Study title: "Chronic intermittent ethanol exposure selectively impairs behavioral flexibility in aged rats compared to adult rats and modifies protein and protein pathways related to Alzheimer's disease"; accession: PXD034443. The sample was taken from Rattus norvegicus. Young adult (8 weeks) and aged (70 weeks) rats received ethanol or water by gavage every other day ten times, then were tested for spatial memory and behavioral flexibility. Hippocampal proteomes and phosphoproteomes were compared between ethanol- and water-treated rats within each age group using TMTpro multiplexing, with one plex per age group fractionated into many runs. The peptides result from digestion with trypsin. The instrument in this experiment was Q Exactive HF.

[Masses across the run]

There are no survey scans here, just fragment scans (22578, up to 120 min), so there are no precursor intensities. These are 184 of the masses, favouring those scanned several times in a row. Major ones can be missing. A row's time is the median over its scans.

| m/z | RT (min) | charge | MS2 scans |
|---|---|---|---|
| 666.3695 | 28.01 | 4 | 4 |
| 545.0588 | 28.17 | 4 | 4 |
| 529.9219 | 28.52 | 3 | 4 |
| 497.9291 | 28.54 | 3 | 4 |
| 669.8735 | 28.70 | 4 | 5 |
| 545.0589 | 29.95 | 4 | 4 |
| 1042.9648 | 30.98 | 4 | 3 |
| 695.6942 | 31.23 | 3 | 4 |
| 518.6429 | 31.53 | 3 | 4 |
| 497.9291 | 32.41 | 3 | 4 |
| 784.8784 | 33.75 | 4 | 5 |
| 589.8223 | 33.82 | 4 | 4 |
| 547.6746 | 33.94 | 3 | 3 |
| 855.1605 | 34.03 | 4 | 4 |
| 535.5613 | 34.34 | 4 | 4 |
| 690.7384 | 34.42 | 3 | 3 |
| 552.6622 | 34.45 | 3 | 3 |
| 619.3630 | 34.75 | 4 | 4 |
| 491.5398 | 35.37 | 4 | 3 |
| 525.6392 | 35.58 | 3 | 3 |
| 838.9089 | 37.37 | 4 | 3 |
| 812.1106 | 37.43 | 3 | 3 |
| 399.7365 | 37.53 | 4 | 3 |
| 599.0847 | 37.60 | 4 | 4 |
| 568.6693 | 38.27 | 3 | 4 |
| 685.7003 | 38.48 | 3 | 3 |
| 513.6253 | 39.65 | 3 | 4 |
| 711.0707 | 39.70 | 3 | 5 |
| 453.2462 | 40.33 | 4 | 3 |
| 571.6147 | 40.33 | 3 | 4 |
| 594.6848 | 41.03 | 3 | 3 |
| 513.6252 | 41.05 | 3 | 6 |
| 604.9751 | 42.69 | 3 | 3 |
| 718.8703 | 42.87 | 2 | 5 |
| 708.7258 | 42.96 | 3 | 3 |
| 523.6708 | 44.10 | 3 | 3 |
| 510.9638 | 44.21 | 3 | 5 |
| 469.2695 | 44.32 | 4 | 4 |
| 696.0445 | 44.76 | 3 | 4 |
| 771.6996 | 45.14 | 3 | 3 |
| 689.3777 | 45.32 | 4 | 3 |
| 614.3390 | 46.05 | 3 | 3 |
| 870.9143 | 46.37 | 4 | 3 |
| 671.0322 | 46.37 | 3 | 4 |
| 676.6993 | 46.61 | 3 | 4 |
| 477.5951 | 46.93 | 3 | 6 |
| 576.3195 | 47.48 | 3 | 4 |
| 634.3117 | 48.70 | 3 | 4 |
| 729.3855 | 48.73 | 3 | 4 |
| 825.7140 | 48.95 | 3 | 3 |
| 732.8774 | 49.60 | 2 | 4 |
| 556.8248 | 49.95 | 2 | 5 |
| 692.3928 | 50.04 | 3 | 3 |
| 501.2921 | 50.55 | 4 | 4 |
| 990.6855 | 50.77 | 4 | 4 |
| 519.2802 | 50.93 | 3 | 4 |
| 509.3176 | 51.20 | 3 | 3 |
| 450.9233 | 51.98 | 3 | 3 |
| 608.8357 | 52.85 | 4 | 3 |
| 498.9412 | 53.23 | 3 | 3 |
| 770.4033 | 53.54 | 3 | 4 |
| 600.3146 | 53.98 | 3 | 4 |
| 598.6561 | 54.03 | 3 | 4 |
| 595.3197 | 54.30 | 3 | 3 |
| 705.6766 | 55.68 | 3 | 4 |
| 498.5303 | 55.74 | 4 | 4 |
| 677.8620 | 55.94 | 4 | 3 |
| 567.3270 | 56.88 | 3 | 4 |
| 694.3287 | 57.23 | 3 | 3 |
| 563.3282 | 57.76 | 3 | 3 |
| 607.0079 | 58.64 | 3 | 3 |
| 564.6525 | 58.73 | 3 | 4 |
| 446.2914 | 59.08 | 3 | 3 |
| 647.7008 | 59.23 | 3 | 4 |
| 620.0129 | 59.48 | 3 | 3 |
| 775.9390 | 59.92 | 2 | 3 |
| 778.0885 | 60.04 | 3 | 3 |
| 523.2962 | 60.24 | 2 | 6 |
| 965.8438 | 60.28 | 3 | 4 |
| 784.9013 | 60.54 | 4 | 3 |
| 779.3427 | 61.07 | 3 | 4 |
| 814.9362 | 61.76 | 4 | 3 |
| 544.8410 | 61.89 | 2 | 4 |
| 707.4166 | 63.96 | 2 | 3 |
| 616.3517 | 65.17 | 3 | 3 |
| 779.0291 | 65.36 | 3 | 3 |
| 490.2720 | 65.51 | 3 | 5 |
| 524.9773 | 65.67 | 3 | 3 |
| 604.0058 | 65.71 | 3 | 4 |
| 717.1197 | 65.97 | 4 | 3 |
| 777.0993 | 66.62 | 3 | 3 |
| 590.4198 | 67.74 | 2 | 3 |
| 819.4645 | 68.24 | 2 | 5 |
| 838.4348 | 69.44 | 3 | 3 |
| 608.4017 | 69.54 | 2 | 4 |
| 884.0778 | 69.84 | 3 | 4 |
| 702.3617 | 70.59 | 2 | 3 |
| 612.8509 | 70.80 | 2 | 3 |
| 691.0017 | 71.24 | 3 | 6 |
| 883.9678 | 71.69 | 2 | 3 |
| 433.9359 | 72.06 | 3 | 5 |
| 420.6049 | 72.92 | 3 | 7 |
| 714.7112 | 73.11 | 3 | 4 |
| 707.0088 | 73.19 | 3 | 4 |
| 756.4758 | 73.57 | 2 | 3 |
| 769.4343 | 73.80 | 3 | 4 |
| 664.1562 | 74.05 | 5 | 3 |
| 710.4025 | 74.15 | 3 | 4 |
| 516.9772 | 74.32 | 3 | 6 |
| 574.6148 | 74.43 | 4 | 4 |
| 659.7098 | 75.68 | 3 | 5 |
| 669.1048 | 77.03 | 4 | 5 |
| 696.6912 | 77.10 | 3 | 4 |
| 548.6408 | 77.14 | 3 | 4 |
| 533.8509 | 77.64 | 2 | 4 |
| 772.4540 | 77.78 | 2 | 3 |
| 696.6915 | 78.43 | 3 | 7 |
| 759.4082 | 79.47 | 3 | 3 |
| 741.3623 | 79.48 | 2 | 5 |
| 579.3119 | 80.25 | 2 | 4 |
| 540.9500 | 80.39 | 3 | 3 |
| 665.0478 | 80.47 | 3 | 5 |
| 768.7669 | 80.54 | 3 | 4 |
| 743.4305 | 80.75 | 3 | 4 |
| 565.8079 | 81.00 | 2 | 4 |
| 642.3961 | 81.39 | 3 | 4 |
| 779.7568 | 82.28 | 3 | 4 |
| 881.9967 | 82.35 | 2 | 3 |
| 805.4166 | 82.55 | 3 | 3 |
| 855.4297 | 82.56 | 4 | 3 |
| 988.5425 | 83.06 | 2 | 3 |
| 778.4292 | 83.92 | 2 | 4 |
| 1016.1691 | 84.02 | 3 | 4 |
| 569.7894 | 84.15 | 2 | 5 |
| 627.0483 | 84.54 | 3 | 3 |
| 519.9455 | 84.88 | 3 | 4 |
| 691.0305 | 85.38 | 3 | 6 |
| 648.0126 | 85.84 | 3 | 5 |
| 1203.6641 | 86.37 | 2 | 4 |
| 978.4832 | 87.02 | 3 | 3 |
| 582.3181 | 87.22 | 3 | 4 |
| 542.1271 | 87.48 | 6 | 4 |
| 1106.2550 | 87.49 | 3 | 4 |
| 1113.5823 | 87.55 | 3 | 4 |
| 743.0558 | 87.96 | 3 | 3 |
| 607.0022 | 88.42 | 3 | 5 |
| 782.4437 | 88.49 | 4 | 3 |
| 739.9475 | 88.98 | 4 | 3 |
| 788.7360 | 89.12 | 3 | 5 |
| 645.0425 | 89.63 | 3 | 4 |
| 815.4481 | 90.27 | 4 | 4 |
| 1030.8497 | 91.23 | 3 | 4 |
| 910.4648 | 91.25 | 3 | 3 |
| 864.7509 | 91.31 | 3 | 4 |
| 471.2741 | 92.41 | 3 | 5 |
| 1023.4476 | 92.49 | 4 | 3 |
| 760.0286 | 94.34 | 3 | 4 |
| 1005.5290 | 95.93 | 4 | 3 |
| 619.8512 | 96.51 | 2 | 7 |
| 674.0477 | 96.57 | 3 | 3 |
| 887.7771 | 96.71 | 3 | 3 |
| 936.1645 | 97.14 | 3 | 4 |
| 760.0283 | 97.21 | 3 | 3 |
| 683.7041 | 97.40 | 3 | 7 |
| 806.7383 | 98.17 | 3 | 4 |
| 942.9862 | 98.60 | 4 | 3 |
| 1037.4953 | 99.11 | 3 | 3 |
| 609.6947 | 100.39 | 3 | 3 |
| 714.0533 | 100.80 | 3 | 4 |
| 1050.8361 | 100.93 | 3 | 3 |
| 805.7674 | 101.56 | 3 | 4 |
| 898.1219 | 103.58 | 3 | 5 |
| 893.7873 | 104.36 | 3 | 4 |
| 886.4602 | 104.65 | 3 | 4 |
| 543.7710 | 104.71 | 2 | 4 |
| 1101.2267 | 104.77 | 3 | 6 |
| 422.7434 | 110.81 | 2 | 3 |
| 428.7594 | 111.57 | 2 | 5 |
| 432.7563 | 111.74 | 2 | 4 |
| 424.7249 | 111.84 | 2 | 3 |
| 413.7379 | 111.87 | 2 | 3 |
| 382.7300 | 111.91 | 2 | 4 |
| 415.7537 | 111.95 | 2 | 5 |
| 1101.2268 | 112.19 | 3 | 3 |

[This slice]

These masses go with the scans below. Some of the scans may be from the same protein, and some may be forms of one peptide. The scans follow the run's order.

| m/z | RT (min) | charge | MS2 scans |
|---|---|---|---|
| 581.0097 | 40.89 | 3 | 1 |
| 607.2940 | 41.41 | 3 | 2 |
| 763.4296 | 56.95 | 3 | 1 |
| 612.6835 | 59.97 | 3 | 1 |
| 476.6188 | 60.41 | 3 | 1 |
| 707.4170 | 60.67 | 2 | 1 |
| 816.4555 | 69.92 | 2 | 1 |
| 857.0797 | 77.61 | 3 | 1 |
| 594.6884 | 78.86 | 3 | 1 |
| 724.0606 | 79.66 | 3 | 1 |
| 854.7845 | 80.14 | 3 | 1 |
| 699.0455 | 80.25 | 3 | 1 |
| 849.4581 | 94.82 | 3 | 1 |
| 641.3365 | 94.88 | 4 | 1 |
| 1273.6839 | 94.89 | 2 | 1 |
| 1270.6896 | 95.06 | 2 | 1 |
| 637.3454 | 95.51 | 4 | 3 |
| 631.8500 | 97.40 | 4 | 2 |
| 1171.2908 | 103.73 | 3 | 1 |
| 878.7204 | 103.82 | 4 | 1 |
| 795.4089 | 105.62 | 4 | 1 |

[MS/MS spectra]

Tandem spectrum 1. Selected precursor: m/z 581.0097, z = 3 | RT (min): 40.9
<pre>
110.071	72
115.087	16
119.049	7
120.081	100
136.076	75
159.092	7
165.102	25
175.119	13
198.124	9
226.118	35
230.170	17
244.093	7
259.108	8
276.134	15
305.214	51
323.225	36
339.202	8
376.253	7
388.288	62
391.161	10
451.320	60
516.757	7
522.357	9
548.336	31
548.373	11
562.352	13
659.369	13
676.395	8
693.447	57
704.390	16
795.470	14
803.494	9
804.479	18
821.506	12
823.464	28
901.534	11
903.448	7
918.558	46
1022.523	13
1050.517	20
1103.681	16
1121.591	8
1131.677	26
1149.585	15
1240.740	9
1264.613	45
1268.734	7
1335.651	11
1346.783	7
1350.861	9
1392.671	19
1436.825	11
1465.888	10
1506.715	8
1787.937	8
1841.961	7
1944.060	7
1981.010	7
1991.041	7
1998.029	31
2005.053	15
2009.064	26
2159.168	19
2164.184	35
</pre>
Candidates, best first:
#1 FQDK(tmtpro)PQLEK(tmtpro)	99%
Protein: Beta-hexosaminidase subunit beta (Hexb, Q6AXR4)
What each peak is:
y1 451.320
y3 693.447
y4 821.506
y5 918.558
y6 1350.861
y7 1465.888
b2 276.134
b3 391.161
b4 823.464
y2-H2O 562.352
y4-H2O 803.494
y4-NH3 804.479
y5-NH3 901.534
b2-NH3 259.108
a4 795.470
internal PQL 339.202
internal QDK(tmtpro) 676.395
imm. F 120.081
cleaved tag 305.214

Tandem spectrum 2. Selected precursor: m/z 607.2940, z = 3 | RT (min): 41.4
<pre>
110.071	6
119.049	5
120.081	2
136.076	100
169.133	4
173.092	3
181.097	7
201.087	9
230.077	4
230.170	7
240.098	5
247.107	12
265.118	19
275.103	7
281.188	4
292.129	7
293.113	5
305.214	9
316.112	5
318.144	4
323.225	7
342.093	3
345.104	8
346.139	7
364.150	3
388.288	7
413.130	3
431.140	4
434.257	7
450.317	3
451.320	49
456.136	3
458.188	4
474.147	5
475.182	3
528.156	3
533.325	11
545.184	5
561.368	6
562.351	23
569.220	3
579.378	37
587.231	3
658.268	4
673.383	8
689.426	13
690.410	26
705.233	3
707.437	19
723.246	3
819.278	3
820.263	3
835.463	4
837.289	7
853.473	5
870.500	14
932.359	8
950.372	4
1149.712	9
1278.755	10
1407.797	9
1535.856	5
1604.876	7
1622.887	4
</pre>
Candidates, best first:
#1 EYAEDDNIYQQK(tmtpro)	99%
Protein: Ubiquitin thioesterase OTUB1 (Otub1, B2RYG6)
What each peak is:
y1 451.320
y2 579.378
y3 707.437
y4 870.500
b2 293.113
b3 364.150
b6 723.246
b7 837.289
b8 950.372
y2-H2O 561.368
y2-NH3 562.351
y3-H2O 689.426
y3-NH3 690.410
y4-NH3 853.473
b2-H2O 275.103
b3-H2O 346.139
b4-H2O 475.182
b6-H2O 705.233
b7-H2O 819.278
b7-NH3 820.263
b8-H2O 932.359
a2 265.118
internal AE-CO 173.092
internal AE 201.087
internal DN 230.077
internal YQ 292.129
internal AED 316.112
internal DDN 345.104
internal AEDD 431.140
internal DDNI 458.188
internal EDDN 474.147
imm. Y 136.076
cleaved tag 305.214

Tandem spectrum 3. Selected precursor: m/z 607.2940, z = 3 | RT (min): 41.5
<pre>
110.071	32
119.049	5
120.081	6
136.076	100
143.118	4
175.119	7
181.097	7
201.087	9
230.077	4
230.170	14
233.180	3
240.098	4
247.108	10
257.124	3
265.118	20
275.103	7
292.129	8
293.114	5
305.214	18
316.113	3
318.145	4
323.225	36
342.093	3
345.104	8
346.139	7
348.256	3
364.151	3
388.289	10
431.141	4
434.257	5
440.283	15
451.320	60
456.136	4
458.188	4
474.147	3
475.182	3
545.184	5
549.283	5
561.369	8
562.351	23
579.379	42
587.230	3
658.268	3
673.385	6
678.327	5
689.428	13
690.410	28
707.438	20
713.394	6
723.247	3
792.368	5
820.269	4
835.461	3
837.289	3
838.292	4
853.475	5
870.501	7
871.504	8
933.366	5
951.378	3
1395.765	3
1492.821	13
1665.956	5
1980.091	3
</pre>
The same precursor as scan 2 and at about the same time. Recurring here: that scan's b2, b3, b6, b7, y1, y2, y3 and y4.
Candidates, best first:
#1 EYAEDDNIYQQK(tmtpro)	99%
Protein: Ubiquitin thioesterase OTUB1 (Otub1, B2RYG6)
What each peak is:
y1 451.320
y2 579.379
y3 707.438
y4 870.501
b2 293.114
b3 364.151
b6 723.247
b7 837.289
y2-H2O 561.369
y2-NH3 562.351
y3-H2O 689.428
y3-NH3 690.410
y4-NH3 853.475
b2-H2O 275.103
b3-H2O 346.139
b4-H2O 475.182
b7-NH3 820.269
a2 265.118
internal AE 201.087
internal DN 230.077
internal QQ 257.124
internal YQ 292.129
internal AED 316.113
internal DDN 345.104
internal AEDD 431.141
internal DDNI 458.188
internal EDDN 474.147
imm. Y 136.076
cleaved tag 305.214

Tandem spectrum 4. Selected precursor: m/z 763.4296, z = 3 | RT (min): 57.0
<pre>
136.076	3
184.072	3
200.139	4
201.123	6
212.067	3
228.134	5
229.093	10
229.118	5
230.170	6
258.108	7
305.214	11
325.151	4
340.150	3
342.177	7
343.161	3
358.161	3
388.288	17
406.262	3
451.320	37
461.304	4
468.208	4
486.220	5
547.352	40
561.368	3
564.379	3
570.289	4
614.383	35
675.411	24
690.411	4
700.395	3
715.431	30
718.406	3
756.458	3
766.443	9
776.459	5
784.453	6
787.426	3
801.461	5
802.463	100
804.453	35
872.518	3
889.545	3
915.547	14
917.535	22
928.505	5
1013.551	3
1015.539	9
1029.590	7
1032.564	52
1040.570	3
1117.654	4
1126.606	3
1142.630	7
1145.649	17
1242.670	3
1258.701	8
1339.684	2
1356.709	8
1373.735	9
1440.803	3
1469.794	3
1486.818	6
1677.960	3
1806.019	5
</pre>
Candidates, best first:
#1 NK(tmtpro)QELDINNISTYK(tmtpro)	99%
Protein: Calbindin (Calb1, P07171)
What each peak is:
y1 451.320
y2 614.383
y3 715.431
y4 802.463
y5 915.547
y6 1029.590
b2 547.352
b3 675.411
b4 804.453
b5 917.535
b6 1032.564
b7 1145.649
b9 1373.735
b10 1486.818
b11^2 787.426
y4-H2O 784.453
y7-NH3 1126.606
b6-NH3 1015.539
b8-NH3 1242.670
b9-NH3 1356.709
b10-NH3 1469.794
a4 776.459
a5 889.545
a7 1117.654
internal IN-CO 200.139
internal IS 201.123
internal IN 228.134
internal NN 229.093
internal LD 229.118
internal QE 258.108
internal ELD-H2O 340.150
internal INN 342.177
internal DIN 343.161
internal ELD 358.161
internal QELD 486.220
internal K(tmtpro)Q 561.368
internal K(tmtpro)QE 690.411
imm. Y 136.076
cleaved tag 305.214

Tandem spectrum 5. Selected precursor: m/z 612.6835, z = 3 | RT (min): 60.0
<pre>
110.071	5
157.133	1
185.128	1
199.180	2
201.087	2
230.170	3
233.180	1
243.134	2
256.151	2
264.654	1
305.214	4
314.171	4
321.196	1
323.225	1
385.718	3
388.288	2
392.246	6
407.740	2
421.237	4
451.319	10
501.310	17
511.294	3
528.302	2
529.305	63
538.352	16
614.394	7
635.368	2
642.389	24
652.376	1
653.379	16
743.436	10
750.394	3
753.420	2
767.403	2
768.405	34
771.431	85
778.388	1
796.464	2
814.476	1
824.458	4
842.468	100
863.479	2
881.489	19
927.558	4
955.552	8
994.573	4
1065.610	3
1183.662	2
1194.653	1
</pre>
Candidates, best first:
#1 (tmtpro)-SHLEALLDDSK(tmtpro)	99%
Protein: Ubiquitin thioesterase OTUB1 (Otub1, B2RYG6)
What each peak is:
y1 451.319
y2 538.352
y3 653.379
y4 768.405
y5 881.489
y6 994.573
y7 1065.610
y8 1194.653
b1 392.246
b2 529.305
b3 642.389
b4 771.431
b5 842.468
b6 955.552
b8 1183.662
y3-H2O 635.368
y4-H2O 750.394
y5-H2O 863.479
b2-H2O 511.294
b2-H2O^2 256.151
b4-H2O 753.420
b5-H2O 824.458
a2 501.310
a3 614.394
a4 743.436
a5 814.476
a6 927.558
internal AL-CO 157.133
internal AL 185.128
internal EA 201.087
internal LE 243.134
internal LEA 314.171
imm. H 110.071
cleaved tag 305.214

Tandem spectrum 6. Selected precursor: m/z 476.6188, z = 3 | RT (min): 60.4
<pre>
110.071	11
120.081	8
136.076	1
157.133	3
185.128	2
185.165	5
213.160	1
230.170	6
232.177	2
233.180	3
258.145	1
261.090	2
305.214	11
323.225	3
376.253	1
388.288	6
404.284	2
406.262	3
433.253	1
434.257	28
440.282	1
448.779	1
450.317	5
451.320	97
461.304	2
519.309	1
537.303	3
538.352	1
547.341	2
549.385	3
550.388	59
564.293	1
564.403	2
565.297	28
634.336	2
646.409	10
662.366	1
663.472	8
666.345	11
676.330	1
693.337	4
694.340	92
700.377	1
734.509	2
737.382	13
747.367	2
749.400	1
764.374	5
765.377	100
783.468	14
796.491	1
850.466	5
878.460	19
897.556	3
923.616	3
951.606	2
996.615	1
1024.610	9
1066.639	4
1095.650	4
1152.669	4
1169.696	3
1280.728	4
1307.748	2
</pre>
Candidates, best first:
#1 (tmtpro)-EMEALVK(tmtpro)	99%
Protein: Dihydropyrimidinase-related protein 2 (Dpysl2, P47942)
What each peak is:
y1 451.320
y2 550.388
y3 663.472
y4 734.509
b1 434.257
b2 565.297
b3 694.340
b4 765.377
b5 878.460
b3-H2O 676.330
b4-H2O 747.367
a1 406.262
a2 537.303
a3 666.345
a4 737.382
a5 850.466
internal AL-CO 157.133
internal AL 185.128
internal LV-CO 185.165
internal LV 213.160
internal ME 261.090
cleaved tag 305.214

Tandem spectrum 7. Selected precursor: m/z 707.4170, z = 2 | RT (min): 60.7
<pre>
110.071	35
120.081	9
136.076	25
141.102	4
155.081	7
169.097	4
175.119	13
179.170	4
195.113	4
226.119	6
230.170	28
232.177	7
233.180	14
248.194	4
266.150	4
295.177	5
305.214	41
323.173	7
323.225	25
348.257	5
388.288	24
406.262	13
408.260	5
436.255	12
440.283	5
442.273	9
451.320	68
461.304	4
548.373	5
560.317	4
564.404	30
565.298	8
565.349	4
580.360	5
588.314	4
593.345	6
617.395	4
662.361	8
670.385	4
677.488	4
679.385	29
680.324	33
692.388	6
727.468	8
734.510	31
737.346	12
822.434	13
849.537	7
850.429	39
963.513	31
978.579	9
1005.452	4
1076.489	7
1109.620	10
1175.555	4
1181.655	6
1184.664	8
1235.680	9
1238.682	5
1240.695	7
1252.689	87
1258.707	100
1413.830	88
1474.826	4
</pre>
Candidates, best first:
#1 (tmtpro)-MEDGLIK(tmtpro)	99%
Protein: Dihydropyrimidinase-related protein 2 (Dpysl2, P47942) (or a close relative)
What each peak is:
y1 451.320
y2 564.404
y3 677.488
y4 734.510
y5 849.537
y6 978.579
b1 436.255
b2 565.298
b3 680.324
b4 737.346
b5 850.429
b6 963.513
a1 408.260
a5 822.434
parent 1413.830
cleaved tag 305.214

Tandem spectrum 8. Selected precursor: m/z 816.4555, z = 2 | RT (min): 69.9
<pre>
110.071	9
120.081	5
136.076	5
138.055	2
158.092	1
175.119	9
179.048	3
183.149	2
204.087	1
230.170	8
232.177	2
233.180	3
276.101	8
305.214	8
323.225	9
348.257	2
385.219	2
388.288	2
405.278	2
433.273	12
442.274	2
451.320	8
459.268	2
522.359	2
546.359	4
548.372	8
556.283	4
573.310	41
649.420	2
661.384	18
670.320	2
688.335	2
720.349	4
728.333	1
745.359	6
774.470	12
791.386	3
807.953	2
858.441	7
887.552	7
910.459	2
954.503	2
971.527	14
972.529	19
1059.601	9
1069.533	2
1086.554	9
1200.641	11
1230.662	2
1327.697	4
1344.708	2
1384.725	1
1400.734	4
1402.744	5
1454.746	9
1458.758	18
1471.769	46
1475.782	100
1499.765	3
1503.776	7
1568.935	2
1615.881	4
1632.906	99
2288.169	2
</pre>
Candidates, best first:
#1 (tmtpro)-QLDILGDNGNLR	99%
Protein: Janus kinase and microtubule interacting protein 2 (Jakmip2, A0A0G2JT21)
What each peak is:
y1 175.119
y4 459.268
y5 573.310
y6 688.335
y7 745.359
y8 858.441
y9 971.527
y10 1086.554
b1 433.273
b2 546.359
b3 661.384
b4 774.470
b5 887.552
b7 1059.601
b9 1230.662
b10 1344.708
y1-NH3 158.092
y3-NH3 385.219
y5-NH3 556.283
y6-H2O 670.320
y7-NH3 728.333
y9-NH3 954.503
y10-NH3 1069.533
a1 405.278
cleaved tag 305.214

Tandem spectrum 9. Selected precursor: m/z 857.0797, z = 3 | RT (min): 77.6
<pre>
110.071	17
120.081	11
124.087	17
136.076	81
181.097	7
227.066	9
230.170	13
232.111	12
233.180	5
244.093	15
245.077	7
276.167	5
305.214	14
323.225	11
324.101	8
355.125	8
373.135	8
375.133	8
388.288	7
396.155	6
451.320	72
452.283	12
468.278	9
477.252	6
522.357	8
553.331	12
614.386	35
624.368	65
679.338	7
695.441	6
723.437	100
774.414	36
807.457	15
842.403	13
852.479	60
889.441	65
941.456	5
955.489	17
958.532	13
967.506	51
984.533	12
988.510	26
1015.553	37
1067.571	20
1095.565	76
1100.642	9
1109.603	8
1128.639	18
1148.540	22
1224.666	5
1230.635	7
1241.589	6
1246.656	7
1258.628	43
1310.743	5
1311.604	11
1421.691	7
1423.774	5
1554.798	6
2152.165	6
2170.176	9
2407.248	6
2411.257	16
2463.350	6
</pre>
Candidates, best first:
#1 (tmtpro)-FTAVEDQYYC(cam)VDC(cam)YK(tmtpro)	99%
Protein: Four and a half LIM domains protein 1 (Fhl1, Q9WUH4)
What each peak is:
y1 451.320
y2 614.386
y3 774.414
y4 889.441
y5 988.510
y6 1148.540
y7 1311.604
b1 452.283
b2 553.331
b3 624.368
b4 723.437
b5 852.479
b6 967.506
b7 1095.565
b8 1258.628
b9 1421.691
a4 695.441
a7 1067.571
a8 1230.635
internal ED-H2O 227.066
internal DQ 244.093
internal ED 245.077
internal YC(cam) 324.101
internal EDQ-H2O 355.125
internal EDQ 373.135
internal C(cam)VD 375.133
imm. F 120.081
imm. Y 136.076
cleaved tag 305.214

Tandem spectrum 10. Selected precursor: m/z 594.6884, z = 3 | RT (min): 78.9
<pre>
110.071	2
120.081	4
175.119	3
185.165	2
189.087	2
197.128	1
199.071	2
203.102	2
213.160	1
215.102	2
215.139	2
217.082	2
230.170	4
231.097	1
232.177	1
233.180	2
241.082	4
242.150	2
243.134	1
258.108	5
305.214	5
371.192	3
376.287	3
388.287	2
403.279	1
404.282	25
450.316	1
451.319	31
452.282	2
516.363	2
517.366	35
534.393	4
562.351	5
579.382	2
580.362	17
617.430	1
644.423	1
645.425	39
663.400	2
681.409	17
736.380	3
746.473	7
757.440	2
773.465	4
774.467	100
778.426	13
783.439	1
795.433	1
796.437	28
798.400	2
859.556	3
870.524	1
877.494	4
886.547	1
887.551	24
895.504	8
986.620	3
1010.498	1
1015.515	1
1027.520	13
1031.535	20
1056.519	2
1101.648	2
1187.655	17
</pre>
Candidates, best first:
#1 (tmtpro)-VIQELVDTEK(tmtpro)	99%
Protein: TIAM Rac1 associated GEF 2 (Tiam2, D3ZMS5)
What each peak is:
y1 451.319
y2 580.362
y3 681.409
y4 796.437
y5 895.504
b1 404.282
b2 517.366
b3 645.425
b4 774.467
b5 887.551
b6 986.620
b7 1101.648
y2-H2O 562.351
y3-H2O 663.400
y4-H2O 778.426
y5-H2O 877.494
b4-NH3 757.440
b5-NH3 870.524
a1 376.287
a3 617.430
a4 746.473
a5 859.556
internal LV-CO 185.165
internal DT-CO 189.087
internal DT-H2O 199.071
internal TE-CO 203.102
internal LV 213.160
internal VD 215.102
internal EL-CO 215.139
internal DT 217.082
internal TE 231.097
internal IQ 242.150
internal EL 243.134
internal QE 258.108
internal IQE 371.192
cleaved tag 305.214

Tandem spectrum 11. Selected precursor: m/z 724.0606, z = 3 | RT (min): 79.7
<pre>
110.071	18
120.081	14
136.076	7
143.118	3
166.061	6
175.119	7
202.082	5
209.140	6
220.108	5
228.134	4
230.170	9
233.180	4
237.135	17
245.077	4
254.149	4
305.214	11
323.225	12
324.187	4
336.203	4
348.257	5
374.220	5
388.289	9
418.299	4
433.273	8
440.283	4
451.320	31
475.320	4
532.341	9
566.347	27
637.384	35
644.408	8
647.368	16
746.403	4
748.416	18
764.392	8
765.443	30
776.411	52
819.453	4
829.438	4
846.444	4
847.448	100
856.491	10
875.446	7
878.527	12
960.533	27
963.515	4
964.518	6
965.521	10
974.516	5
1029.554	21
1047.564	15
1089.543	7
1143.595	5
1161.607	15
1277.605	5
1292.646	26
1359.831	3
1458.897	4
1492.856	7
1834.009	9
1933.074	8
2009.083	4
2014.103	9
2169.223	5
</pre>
Candidates, best first:
#1 (tmtpro)-QVDEALSNMIQADK(tmtpro)	99%
Protein: Janus kinase and microtubule interacting protein 2 (Jakmip2, A0A0G2JT21)
What each peak is:
y1 451.320
y2 566.347
y3 637.384
y4 765.443
y5 878.527
b1 433.273
b2 532.341
b3 647.368
b4 776.411
b5 847.448
b6 960.533
b7 1047.564
b8 1161.607
b9 1292.646
y4-NH3 748.416
y4-H2O^2 374.220
b5-H2O 829.438
b7-H2O 1029.554
b8-H2O 1143.595
a5 819.453
internal SN 202.082
internal DE 245.077
cleaved tag 305.214

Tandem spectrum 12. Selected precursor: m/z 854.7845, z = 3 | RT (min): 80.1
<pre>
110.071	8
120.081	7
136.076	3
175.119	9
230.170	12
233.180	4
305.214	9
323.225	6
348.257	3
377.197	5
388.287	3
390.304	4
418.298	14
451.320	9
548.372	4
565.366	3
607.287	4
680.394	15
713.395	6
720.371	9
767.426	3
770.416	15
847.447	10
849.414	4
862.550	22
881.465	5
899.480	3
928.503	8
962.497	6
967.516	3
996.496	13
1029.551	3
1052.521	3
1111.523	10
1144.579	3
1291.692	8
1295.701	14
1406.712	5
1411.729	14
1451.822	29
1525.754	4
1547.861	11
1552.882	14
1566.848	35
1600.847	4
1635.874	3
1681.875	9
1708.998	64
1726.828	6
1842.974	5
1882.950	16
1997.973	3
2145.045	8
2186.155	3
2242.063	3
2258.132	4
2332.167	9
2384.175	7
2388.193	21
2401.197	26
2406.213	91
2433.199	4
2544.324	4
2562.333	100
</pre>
Candidates, best first:
#1 (tmtpro)-LFDSNN(deam)DGK(tmtpro)LELTEMAR	99%
Protein: Calbindin (Calb1, P07171)
What each peak is:
y1 175.119
y3 377.197
y5 607.287
y6 720.371
y7 849.414
y8 962.497
y10 1451.822
y11 1566.848
y12 1681.875
y14 1882.950
y15 1997.973
y16 2145.045
b1 418.298
b2 565.366
b3 680.394
b4 767.426
b5 881.465
b6 996.496
b7 1111.523
b9 1600.847
b11 1842.974
b14 2186.155
a1 390.304
parent 2562.333
imm. F 120.081
cleaved tag 305.214

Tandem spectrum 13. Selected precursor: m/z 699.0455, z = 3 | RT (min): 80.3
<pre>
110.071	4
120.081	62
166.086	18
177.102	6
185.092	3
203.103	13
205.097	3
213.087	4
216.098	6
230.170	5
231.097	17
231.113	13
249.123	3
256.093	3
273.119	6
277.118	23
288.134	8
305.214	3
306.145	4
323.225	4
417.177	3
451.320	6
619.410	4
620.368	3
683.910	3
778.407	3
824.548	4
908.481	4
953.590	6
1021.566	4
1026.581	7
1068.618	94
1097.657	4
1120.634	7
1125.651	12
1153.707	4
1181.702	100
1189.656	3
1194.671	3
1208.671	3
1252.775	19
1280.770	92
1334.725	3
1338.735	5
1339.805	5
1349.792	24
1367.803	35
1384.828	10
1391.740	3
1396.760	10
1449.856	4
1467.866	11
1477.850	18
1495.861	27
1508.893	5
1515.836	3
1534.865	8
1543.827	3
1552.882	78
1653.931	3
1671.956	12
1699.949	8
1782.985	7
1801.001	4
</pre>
Candidates, best first:
#1 (tmtpro)-SK(tmtpro)EDLVSQGFTEF	99%
Protein: Ubiquitin thioesterase OTUB1 (Otub1, B2RYG6)
What each peak is:
y1 166.086
b2 824.548
b3 953.590
b4 1068.618
b5 1181.702
b6 1280.770
b7 1367.803
b8 1495.861
b9 1552.882
b10 1699.949
b11 1801.001
y2-H2O 277.118
b7-H2O 1349.792
b8-H2O 1477.850
b9-H2O 1534.865
b11-H2O 1782.985
a5 1153.707
a6 1252.775
a7 1339.805
a8 1467.866
a10 1671.956
internal GF-CO 177.102
internal TE-CO 203.103
internal GF 205.097
internal TE-H2O 213.087
internal SQ 216.098
internal TE 231.097
internal FT-H2O 231.113
internal FT 249.123
internal SQG 273.119
internal GFT-H2O 288.134
internal GFT 306.145
imm. F 120.081
cleaved tag 305.214

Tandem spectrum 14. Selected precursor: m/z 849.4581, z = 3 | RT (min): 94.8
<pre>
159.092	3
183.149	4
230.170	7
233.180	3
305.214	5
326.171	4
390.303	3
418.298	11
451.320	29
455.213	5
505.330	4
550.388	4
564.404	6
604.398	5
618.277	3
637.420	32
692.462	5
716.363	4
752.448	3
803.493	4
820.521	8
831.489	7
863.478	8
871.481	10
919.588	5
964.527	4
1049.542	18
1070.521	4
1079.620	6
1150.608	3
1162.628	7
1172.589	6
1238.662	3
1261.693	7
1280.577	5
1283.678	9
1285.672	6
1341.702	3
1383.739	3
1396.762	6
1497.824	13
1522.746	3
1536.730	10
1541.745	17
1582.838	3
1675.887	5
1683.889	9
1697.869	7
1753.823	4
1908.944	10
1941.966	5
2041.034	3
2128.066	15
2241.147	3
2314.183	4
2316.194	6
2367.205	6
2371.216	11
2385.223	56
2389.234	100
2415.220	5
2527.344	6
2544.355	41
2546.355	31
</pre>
Candidates, best first: unidentified

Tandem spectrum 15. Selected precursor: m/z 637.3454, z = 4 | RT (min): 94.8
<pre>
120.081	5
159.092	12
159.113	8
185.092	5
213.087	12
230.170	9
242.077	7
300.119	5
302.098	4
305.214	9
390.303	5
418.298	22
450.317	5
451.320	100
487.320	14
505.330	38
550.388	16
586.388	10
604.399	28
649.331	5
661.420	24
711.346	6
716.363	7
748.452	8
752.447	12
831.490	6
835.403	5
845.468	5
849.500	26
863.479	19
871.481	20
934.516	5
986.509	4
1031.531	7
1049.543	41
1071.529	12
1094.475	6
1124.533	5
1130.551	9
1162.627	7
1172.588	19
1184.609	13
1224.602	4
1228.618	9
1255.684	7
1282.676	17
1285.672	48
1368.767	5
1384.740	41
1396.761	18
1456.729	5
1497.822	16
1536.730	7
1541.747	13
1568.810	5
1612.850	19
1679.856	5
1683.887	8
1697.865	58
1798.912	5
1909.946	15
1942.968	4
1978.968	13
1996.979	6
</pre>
Candidates, best first:
#1 (tmtpro)-ISVGSDADLVIWDPDSVK(tmtpro) with a sodium ion in place of a proton (+21.982 Da); the site is not settled	90%
Protein: Dihydropyrimidinase-related protein 2 (Dpysl2, P47942)
What each peak is:
y1 451.320
y2 550.388
y4 752.447
y5 849.500
y6 986.509
y7 1172.588
y8 1285.672
y9 1384.740
y10 1497.822
y11 1612.850
y12 1683.887
y13 1798.912
y15 1942.968
b1 418.298
b2 505.330
b3 604.399
b4 661.420
b5 748.452
b6 863.479
b7 934.516
b8 1049.543
b9 1162.627
b13 1697.865
b15 1909.946
b16 1996.979
y5-H2O 831.490
b2-H2O 487.320
b3-H2O 586.388
b6-H2O 845.468
b8-H2O 1031.531
b13-H2O 1679.856
b16-H2O 1978.968
a1 390.303
internal PD-CO 185.092
internal PD 213.087
internal PDS 300.119
internal DAD 302.098
imm. W 159.092
cleaved tag 305.214

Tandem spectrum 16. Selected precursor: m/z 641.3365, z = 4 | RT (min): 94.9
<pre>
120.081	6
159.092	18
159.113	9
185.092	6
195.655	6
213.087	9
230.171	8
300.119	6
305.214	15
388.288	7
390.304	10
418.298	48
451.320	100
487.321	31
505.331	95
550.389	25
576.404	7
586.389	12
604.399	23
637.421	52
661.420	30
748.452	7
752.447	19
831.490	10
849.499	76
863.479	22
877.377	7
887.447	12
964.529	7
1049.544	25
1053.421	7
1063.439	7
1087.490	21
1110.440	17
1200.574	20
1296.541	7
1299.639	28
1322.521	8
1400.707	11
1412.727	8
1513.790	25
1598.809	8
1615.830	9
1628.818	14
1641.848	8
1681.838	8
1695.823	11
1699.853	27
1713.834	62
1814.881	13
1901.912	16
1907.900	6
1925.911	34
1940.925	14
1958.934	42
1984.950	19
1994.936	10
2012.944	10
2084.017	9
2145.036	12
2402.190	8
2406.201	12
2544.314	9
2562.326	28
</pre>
Against scan 15, the neutral mass is about 15.96 Da heavier. Shared peaks include that scan's b3, b4, b5, b6, y1, y2, y4 and y5. Moved by the same mass: that scan's b13 to 1713.834, b15 to 1925.911, b16 to 2012.944, y11 to 1628.818, y12 to 1699.853.
Candidates, best first:
#1 (tmtpro)-ISVGSDADLVIWDPDSVK(tmtpro) with a calcium ion in place of two protons (+37.947 Da); the site is not settled	90%
Protein: Dihydropyrimidinase-related protein 2 (Dpysl2, P47942)
What each peak is:
y1 451.320
y2 550.389
y3 637.421
y4 752.447
y5 849.499
y6 964.529
y11 1628.818
y12 1699.853
y13 1814.881
y14 1901.912
y15 1958.934
y17 2145.036
b1 418.298
b2 505.331
b3 604.399
b4 661.420
b5 748.452
b6 863.479
b8 1087.490
b9 1200.574
b10 1299.639
b11 1412.727
b12 1598.809
b13 1713.834
b15 1925.911
b16 2012.944
y5-H2O 831.490
y12-H2O 1681.838
y15-H2O 1940.925
b2-H2O 487.321
b3-H2O 586.389
b13-H2O 1695.823
b15-H2O 1907.900
b16-H2O 1994.936
a1 390.304
a3 576.404
a16 1984.950
parent 2562.326
internal DP-CO 185.092
internal DP 213.087
internal PDS 300.119
imm. W 159.092
cleaved tag 305.214

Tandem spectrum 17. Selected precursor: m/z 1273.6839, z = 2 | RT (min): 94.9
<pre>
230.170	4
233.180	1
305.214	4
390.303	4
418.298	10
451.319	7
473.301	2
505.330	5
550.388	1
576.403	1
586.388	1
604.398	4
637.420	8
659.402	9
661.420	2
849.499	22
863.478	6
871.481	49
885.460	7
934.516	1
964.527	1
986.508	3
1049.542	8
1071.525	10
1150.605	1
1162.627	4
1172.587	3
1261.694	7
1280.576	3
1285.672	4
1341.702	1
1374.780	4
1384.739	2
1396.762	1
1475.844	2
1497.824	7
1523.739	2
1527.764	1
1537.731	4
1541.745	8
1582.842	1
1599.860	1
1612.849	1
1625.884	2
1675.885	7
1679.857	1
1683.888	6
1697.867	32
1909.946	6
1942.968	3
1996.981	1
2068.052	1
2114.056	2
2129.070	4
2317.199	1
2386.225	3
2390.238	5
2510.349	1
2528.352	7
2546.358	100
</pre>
Same neutral mass as scan 15, at another charge and at about the same time. The peaks in common include scan 15's y6, y7, y8, y9, y10, y11, y12 and y15.
Candidates, best first:
#1 (tmtpro)-ISVGSDADLVIWDPDSVK(tmtpro) + a sodium ion in place of a proton (+21.982 Da) (site open)	90%
Protein: Dihydropyrimidinase-related protein 2 (Dpysl2, P47942)
What each peak is:
y1 451.319
y2 550.388
y3 637.420
y5 849.499
y6 986.508
y7 1172.587
y8 1285.672
y9 1384.739
y10 1497.824
y11 1612.849
y12 1683.888
y15 1942.968
y17 2129.070
b1 418.298
b2 505.330
b3 604.398
b4 661.420
b6 863.478
b7 934.516
b8 1049.542
b9 1162.627
b10 1261.694
b11 1374.780
b13 1697.867
b15 1909.946
b16 1996.981
b3-H2O 586.388
b13-H2O 1679.857
a1 390.303
a3 576.403
parent 2546.358
cleaved tag 305.214

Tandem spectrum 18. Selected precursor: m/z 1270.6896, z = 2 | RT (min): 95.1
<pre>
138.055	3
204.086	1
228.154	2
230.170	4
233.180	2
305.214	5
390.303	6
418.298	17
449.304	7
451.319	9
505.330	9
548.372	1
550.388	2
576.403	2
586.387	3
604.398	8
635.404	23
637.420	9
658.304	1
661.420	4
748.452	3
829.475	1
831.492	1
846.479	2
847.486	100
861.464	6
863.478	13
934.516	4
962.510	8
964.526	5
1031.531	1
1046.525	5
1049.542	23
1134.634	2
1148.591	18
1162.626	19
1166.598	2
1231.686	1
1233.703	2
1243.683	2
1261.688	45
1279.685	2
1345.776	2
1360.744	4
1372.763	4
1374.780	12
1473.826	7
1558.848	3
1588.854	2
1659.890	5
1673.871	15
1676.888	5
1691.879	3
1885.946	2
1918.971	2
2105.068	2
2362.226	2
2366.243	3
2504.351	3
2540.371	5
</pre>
Relative to scan 15, the neutral mass is about 5.99 Da lighter. Recurring here: that scan's b4, b5, b6, b7, b8, b9, y1 and y2. Shifted by that mass: that scan's b13 to 1691.879, y7 to 1166.598, y8 to 1279.685.
Candidates, best first:
#1 (tmtpro)-ISVGSDADLVIW(ox)DPDSVK(tmtpro)	90%
Protein: Dihydropyrimidinase-related protein 2 (Dpysl2, P47942)
What each peak is:
y1 451.319
y2 550.388
y3 637.420
y6 964.526
y7 1166.598
y8 1279.685
b1 418.298
b2 505.330
b3 604.398
b4 661.420
b5 748.452
b6 863.478
b7 934.516
b8 1049.542
b9 1162.626
b10 1261.688
b11 1374.780
b13 1691.879
y5-H2O 831.492
y7-H2O 1148.591
y9-H2O 1360.744
y10-H2O 1473.826
y11-H2O 1588.854
y12-H2O 1659.890
y15-H2O 1918.971
y17-H2O 2105.068
b3-H2O 586.387
b8-H2O 1031.531
b10-H2O 1243.683
b12-H2O 1558.848
b13-H2O 1673.871
b15-H2O 1885.946
a1 390.303
a3 576.403
a9 1134.634
a10 1233.703
parent 2540.371
cleaved tag 305.214

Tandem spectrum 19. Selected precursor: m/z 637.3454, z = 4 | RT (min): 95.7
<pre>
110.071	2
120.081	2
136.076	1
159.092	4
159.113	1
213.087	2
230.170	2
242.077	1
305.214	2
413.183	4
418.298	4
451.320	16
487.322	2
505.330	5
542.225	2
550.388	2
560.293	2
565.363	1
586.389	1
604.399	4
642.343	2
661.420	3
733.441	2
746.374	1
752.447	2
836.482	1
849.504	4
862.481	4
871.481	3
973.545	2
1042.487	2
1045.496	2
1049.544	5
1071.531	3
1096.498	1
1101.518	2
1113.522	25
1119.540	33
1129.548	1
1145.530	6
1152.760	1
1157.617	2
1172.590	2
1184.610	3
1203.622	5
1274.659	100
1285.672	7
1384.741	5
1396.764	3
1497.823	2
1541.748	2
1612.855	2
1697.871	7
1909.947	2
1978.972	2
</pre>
Same precursor as scan 15. The peaks in common include scan 15's y2, y4, y5, y7, y8, y9, y10 and y11.
Candidates, best first:
#1 (tmtpro)-ISVGSDADLVIWDPDSVK(tmtpro) plus a sodium ion in place of a proton (+21.982 Da), site not determined	90%
Protein: Dihydropyrimidinase-related protein 2 (Dpysl2, P47942)
What each peak is:
y1 451.320
y2 550.388
y4 752.447
y5 849.504
y7 1172.590
y8 1285.672
y9 1384.741
y10 1497.823
y11 1612.855
b1 418.298
b2 505.330
b3 604.399
b4 661.420
b8 1049.544
b13 1697.871
b15 1909.947
b2-H2O 487.322
b3-H2O 586.389
b16-H2O 1978.972
imm. W 159.092
cleaved tag 305.214

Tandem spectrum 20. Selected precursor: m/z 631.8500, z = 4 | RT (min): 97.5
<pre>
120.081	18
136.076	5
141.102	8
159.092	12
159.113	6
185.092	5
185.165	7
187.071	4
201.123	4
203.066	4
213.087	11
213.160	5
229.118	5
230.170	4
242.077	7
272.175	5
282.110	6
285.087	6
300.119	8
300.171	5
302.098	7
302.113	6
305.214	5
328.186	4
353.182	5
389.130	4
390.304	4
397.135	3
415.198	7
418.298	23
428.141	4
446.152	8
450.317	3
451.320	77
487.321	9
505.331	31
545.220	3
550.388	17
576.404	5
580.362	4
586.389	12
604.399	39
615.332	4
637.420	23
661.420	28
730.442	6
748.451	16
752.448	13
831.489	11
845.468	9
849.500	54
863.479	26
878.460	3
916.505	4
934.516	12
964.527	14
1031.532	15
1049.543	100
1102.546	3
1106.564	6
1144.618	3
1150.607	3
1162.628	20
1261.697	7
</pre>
Against scan 18, this peptide measures about 15.99 Da lighter. Shared peaks include that scan's b7, b8, b9, b10, y1, y2, y3 and y6. Shifted by that mass: that scan's y7 to 1150.607.
Candidates, best first:
#1 (tmtpro)-ISVGSDADLVIWDPDSVK(tmtpro)	99%
Protein: Dihydropyrimidinase-related protein 2 (Dpysl2, P47942)
What each peak is:
y1 451.320
y2 550.388
y3 637.420
y4 752.448
y5 849.500
y6 964.527
y7 1150.607
b1 418.298
b2 505.331
b3 604.399
b4 661.420
b5 748.451
b6 863.479
b7 934.516
b8 1049.543
b9 1162.628
b10 1261.697
y5-H2O 831.489
b2-H2O 487.321
b3-H2O 586.389
b5-H2O 730.442
b6-H2O 845.468
b7-H2O 916.505
b8-H2O 1031.532
b9-H2O 1144.618
a1 390.304
a3 576.404
internal DP-CO 185.092
internal LV-CO 185.165
internal DA 187.071
internal DL-CO 201.123
internal SD 203.066
internal DP 213.087
internal LV 213.160
internal DL 229.118
internal IW-CO 272.175
internal PDS-H2O 282.110
internal PDS 300.119
internal IW 300.171
internal DAD 302.098
internal WD 302.113
internal DLV 328.186
internal SDAD 389.130
internal IWD 415.198
imm. W 159.092
cleaved tag 305.214

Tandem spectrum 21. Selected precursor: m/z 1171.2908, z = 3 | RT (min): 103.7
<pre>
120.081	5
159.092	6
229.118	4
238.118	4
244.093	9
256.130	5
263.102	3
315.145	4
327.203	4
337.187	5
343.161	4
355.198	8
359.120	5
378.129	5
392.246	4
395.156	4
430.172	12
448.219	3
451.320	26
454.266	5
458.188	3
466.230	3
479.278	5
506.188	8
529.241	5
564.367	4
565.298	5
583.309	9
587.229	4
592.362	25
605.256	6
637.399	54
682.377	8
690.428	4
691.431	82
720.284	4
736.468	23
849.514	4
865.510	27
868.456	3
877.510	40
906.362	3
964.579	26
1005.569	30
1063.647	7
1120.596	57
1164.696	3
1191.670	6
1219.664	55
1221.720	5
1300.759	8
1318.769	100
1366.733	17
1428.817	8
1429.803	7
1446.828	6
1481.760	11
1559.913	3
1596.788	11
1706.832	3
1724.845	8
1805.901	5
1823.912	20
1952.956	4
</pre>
Candidates, best first:
#1 (tmtpro)-SSIVWQDVFDDQVELQPGTVVEVWK(tmtpro)	99%
Protein: Beta-hexosaminidase subunit beta (Hexb, Q6AXR4)
What each peak is:
y1 451.320
y2 637.399
y3 736.468
y4 865.510
y5 964.579
y6 1063.647
y7 1164.696
y8 1221.720
y9 1318.769
y10 1446.828
y11 1559.913
b1 392.246
b2 479.278
b3 592.362
b4 691.431
b5 877.510
b6 1005.569
b7 1120.596
b8 1219.664
b9 1366.733
b10 1481.760
b11 1596.788
b12 1724.845
b13 1823.912
b14 1952.956
y9-H2O 1300.759
y10-H2O 1428.817
y10-NH3 1429.803
b12-H2O 1706.832
b13-H2O 1805.901
a3 564.367
a5 849.514
a8 1191.670
internal VE 229.118
internal PGT-H2O 238.118
internal QD 244.093
internal PGT 256.130
internal FD 263.102
internal WQ 315.145
internal QDV 343.161
internal PGTV 355.198
internal DDQ 359.120
internal FDD 378.129
internal WQD 430.172
internal PGTVV 454.266
internal DDQV 458.188
internal FDDQ 506.188
internal VWQD 529.241
internal PGTVVE 583.309
imm. F 120.081
imm. W 159.092

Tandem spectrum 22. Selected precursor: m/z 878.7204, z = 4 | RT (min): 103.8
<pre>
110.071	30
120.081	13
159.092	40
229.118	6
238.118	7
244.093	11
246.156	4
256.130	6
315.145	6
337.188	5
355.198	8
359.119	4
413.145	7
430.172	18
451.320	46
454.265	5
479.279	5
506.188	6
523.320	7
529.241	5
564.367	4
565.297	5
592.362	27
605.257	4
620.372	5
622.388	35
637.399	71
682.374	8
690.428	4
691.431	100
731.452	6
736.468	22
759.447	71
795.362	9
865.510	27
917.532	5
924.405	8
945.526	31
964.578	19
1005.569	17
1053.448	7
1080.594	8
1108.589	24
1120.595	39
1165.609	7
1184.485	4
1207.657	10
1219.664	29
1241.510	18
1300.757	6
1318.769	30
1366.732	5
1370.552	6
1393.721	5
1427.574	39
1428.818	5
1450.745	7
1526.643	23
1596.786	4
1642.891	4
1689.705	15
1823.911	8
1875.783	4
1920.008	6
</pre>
Same neutral mass as scan 21, at another charge and at about the same time. The peaks in common include scan 21's b11, b13, y1, y2, y3, y4, y5 and y9.
Candidates, best first:
#1 (tmtpro)-SSIVWQDVFDDQVELQPGTVVEVWK(tmtpro)	99%
Protein: Beta-hexosaminidase subunit beta (Hexb, Q6AXR4)
What each peak is:
y1 451.320
y2 637.399
y3 736.468
y4 865.510
y5 964.578
y9 1318.769
b2 479.279
b3 592.362
b4 691.431
b6 1005.569
b7 1120.595
b8 1219.664
b9 1366.732
b11 1596.786
b13 1823.911
y2-NH3 620.372
y6-H2O^2 523.320
y9-H2O 1300.757
y10-H2O 1428.818
a3 564.367
internal VE 229.118
internal PGT-H2O 238.118
internal QD 244.093
internal PGT 256.130
internal WQ 315.145
internal PGTV 355.198
internal DDQ 359.119
internal WQD 430.172
internal PGTVV 454.265
internal FDDQ 506.188
internal VWQD 529.241
imm. F 120.081
imm. W 159.092
Probably co-isolated: (tmtpro)-AFVHWYVGEGMEEGEFSEAR, charge 3, m/z 878.75; its peaks: y2 246.156, b3 622.388, b4 759.447, y7 795.362, y8 924.405, b5 945.526, y9 1053.448, b6 1108.589, y10 1184.485, b7 1207.657, y11 1241.510, y12 1370.552, b9 1393.721, y13 1427.574, b10 1450.745, y14 1526.643, y15 1689.705, y16 1875.783

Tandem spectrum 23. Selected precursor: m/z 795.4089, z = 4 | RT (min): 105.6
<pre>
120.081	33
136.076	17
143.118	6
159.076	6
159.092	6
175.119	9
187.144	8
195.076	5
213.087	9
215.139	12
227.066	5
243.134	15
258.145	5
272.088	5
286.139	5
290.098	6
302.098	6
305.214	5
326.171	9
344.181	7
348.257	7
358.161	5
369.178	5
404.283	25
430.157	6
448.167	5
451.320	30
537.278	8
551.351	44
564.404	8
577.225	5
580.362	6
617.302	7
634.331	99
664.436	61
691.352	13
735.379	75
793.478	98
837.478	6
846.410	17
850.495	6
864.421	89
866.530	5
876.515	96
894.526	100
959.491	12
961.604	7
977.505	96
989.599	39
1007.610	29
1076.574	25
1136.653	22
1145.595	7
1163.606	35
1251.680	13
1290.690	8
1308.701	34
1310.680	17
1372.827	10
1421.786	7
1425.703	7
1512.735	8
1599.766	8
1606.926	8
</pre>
Candidates, best first:
#1 (tmtpro)-VFLETLEDGISASSDFSVLETPSQFR	99%
Protein: TIAM Rac1 associated GEF 2 (Tiam2, D3ZMS5)
What each peak is:
y1 175.119
y4 537.278
y5 634.331
y6 735.379
y7 864.421
y8 977.505
y9 1076.574
y10 1163.606
y11 1310.680
y12 1425.703
y13 1512.735
y14 1599.766
b1 404.283
b2 551.351
b3 664.436
b4 793.478
b5 894.526
b6 1007.610
b7 1136.653
b8 1251.680
b9 1308.701
b10 1421.786
y5-NH3 617.302
y7-H2O 846.410
y8-H2O 959.491
y10-H2O 1145.595
b5-H2O 876.515
b6-H2O 989.599
b9-H2O 1290.690
a5 866.530
internal SA 159.076
internal TL-CO 187.144
internal TL 215.139
internal LE 243.134
internal GIS 258.145
internal SSD-H2O 272.088
internal DGI 286.139
internal SSD 290.098
internal EDG 302.098
internal LET-H2O 326.171
internal LET 344.181
internal LED 358.161
imm. F 120.081
cleaved tag 305.214

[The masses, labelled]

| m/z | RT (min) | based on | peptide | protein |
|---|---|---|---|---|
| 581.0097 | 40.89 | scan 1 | FQDK(tmtpro)PQLEK(tmtpro) | Hexb |
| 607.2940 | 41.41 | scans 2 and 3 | EYAEDDNIYQQK(tmtpro) | Otub1 |
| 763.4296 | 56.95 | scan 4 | NK(tmtpro)QELDINNISTYK(tmtpro) | Calb1 |
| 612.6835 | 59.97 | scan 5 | (tmtpro)-SHLEALLDDSK(tmtpro) | Otub1 |
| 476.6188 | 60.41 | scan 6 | (tmtpro)-EMEALVK(tmtpro) | Dpysl2 |
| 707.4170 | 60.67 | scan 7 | (tmtpro)-MEDGLIK(tmtpro) | Dpysl2 (or a close relative) |
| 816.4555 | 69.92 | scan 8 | (tmtpro)-QLDILGDNGNLR | Jakmip2 |
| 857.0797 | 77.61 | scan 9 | (tmtpro)-FTAVEDQYYC(cam)VDC(cam)YK(tmtpro) | Fhl1 |
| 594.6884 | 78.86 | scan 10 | (tmtpro)-VIQELVDTEK(tmtpro) | Tiam2 |
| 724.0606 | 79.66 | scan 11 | (tmtpro)-QVDEALSNMIQADK(tmtpro) | Jakmip2 |
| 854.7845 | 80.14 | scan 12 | (tmtpro)-LFDSNN(deam)DGK(tmtpro)LELTEMAR | Calb1 |
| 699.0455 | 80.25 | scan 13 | (tmtpro)-SK(tmtpro)EDLVSQGFTEF | Otub1 |
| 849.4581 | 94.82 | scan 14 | unlabelled | - |
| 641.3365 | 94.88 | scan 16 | (tmtpro)-ISVGSDADLVIWDPDSVK(tmtpro) plus a calcium ion in place of two protons (+37.947 Da), site not determined | Dpysl2 |
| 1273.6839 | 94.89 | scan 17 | (tmtpro)-ISVGSDADLVIWDPDSVK(tmtpro) and a sodium ion in place of a proton (+21.982 Da), position not fixed by the fragments | Dpysl2 |
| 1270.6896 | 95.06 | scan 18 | (tmtpro)-ISVGSDADLVIW(ox)DPDSVK(tmtpro) | Dpysl2 |
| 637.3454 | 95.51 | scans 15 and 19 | (tmtpro)-ISVGSDADLVIWDPDSVK(tmtpro) plus a sodium ion in place of a proton (+21.982 Da), site not determined | Dpysl2 |
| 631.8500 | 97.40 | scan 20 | (tmtpro)-ISVGSDADLVIWDPDSVK(tmtpro) | Dpysl2 |
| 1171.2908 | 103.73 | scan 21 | (tmtpro)-SSIVWQDVFDDQVELQPGTVVEVWK(tmtpro) | Hexb |
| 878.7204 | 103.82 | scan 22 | (tmtpro)-SSIVWQDVFDDQVELQPGTVVEVWK(tmtpro) | Hexb |
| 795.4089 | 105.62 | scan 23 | (tmtpro)-VFLETLEDGISASSDFSVLETPSQFR | Tiam2 |

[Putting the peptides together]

- Scans 1, 21 and 22: 2 peptides of Beta-hexosaminidase subunit beta (Hexb, Q6AXR4). These scans cover residues 96-104 and 379-403 of its 537 residues.
- Scans 2, 3, 5 and 13: 3 peptides of Ubiquitin thioesterase OTUB1 (Otub1, B2RYG6). These scans cover residues 60-71, 99-109 and 121-133 of its 271 residues.
- Scans 4 and 12: 2 peptides of Calbindin (Calb1, P07171). These scans cover residues 153-169 and 222-235 of its 261 residues.
- Scans 6, 7, 15, 16, 17, 18, 19 and 20: 3 peptides of Dihydropyrimidinase-related protein 2 (Dpysl2, P47942). These scans cover residues 37-43, 151-157 and 401-418 of its 572 residues. 1 of the peptides could also come from a close relative.
- Scans 8 and 11: 2 peptides of Janus kinase and microtubule interacting protein 2 (Jakmip2, A0A0G2JT21). These scans cover residues 165-178 and 635-646 of its 857 residues.
- Scans 10 and 23: 2 peptides of TIAM Rac1 associated GEF 2 (Tiam2, D3ZMS5). These scans cover residues 1122-1131 and 1175-1200 of its 1714 residues.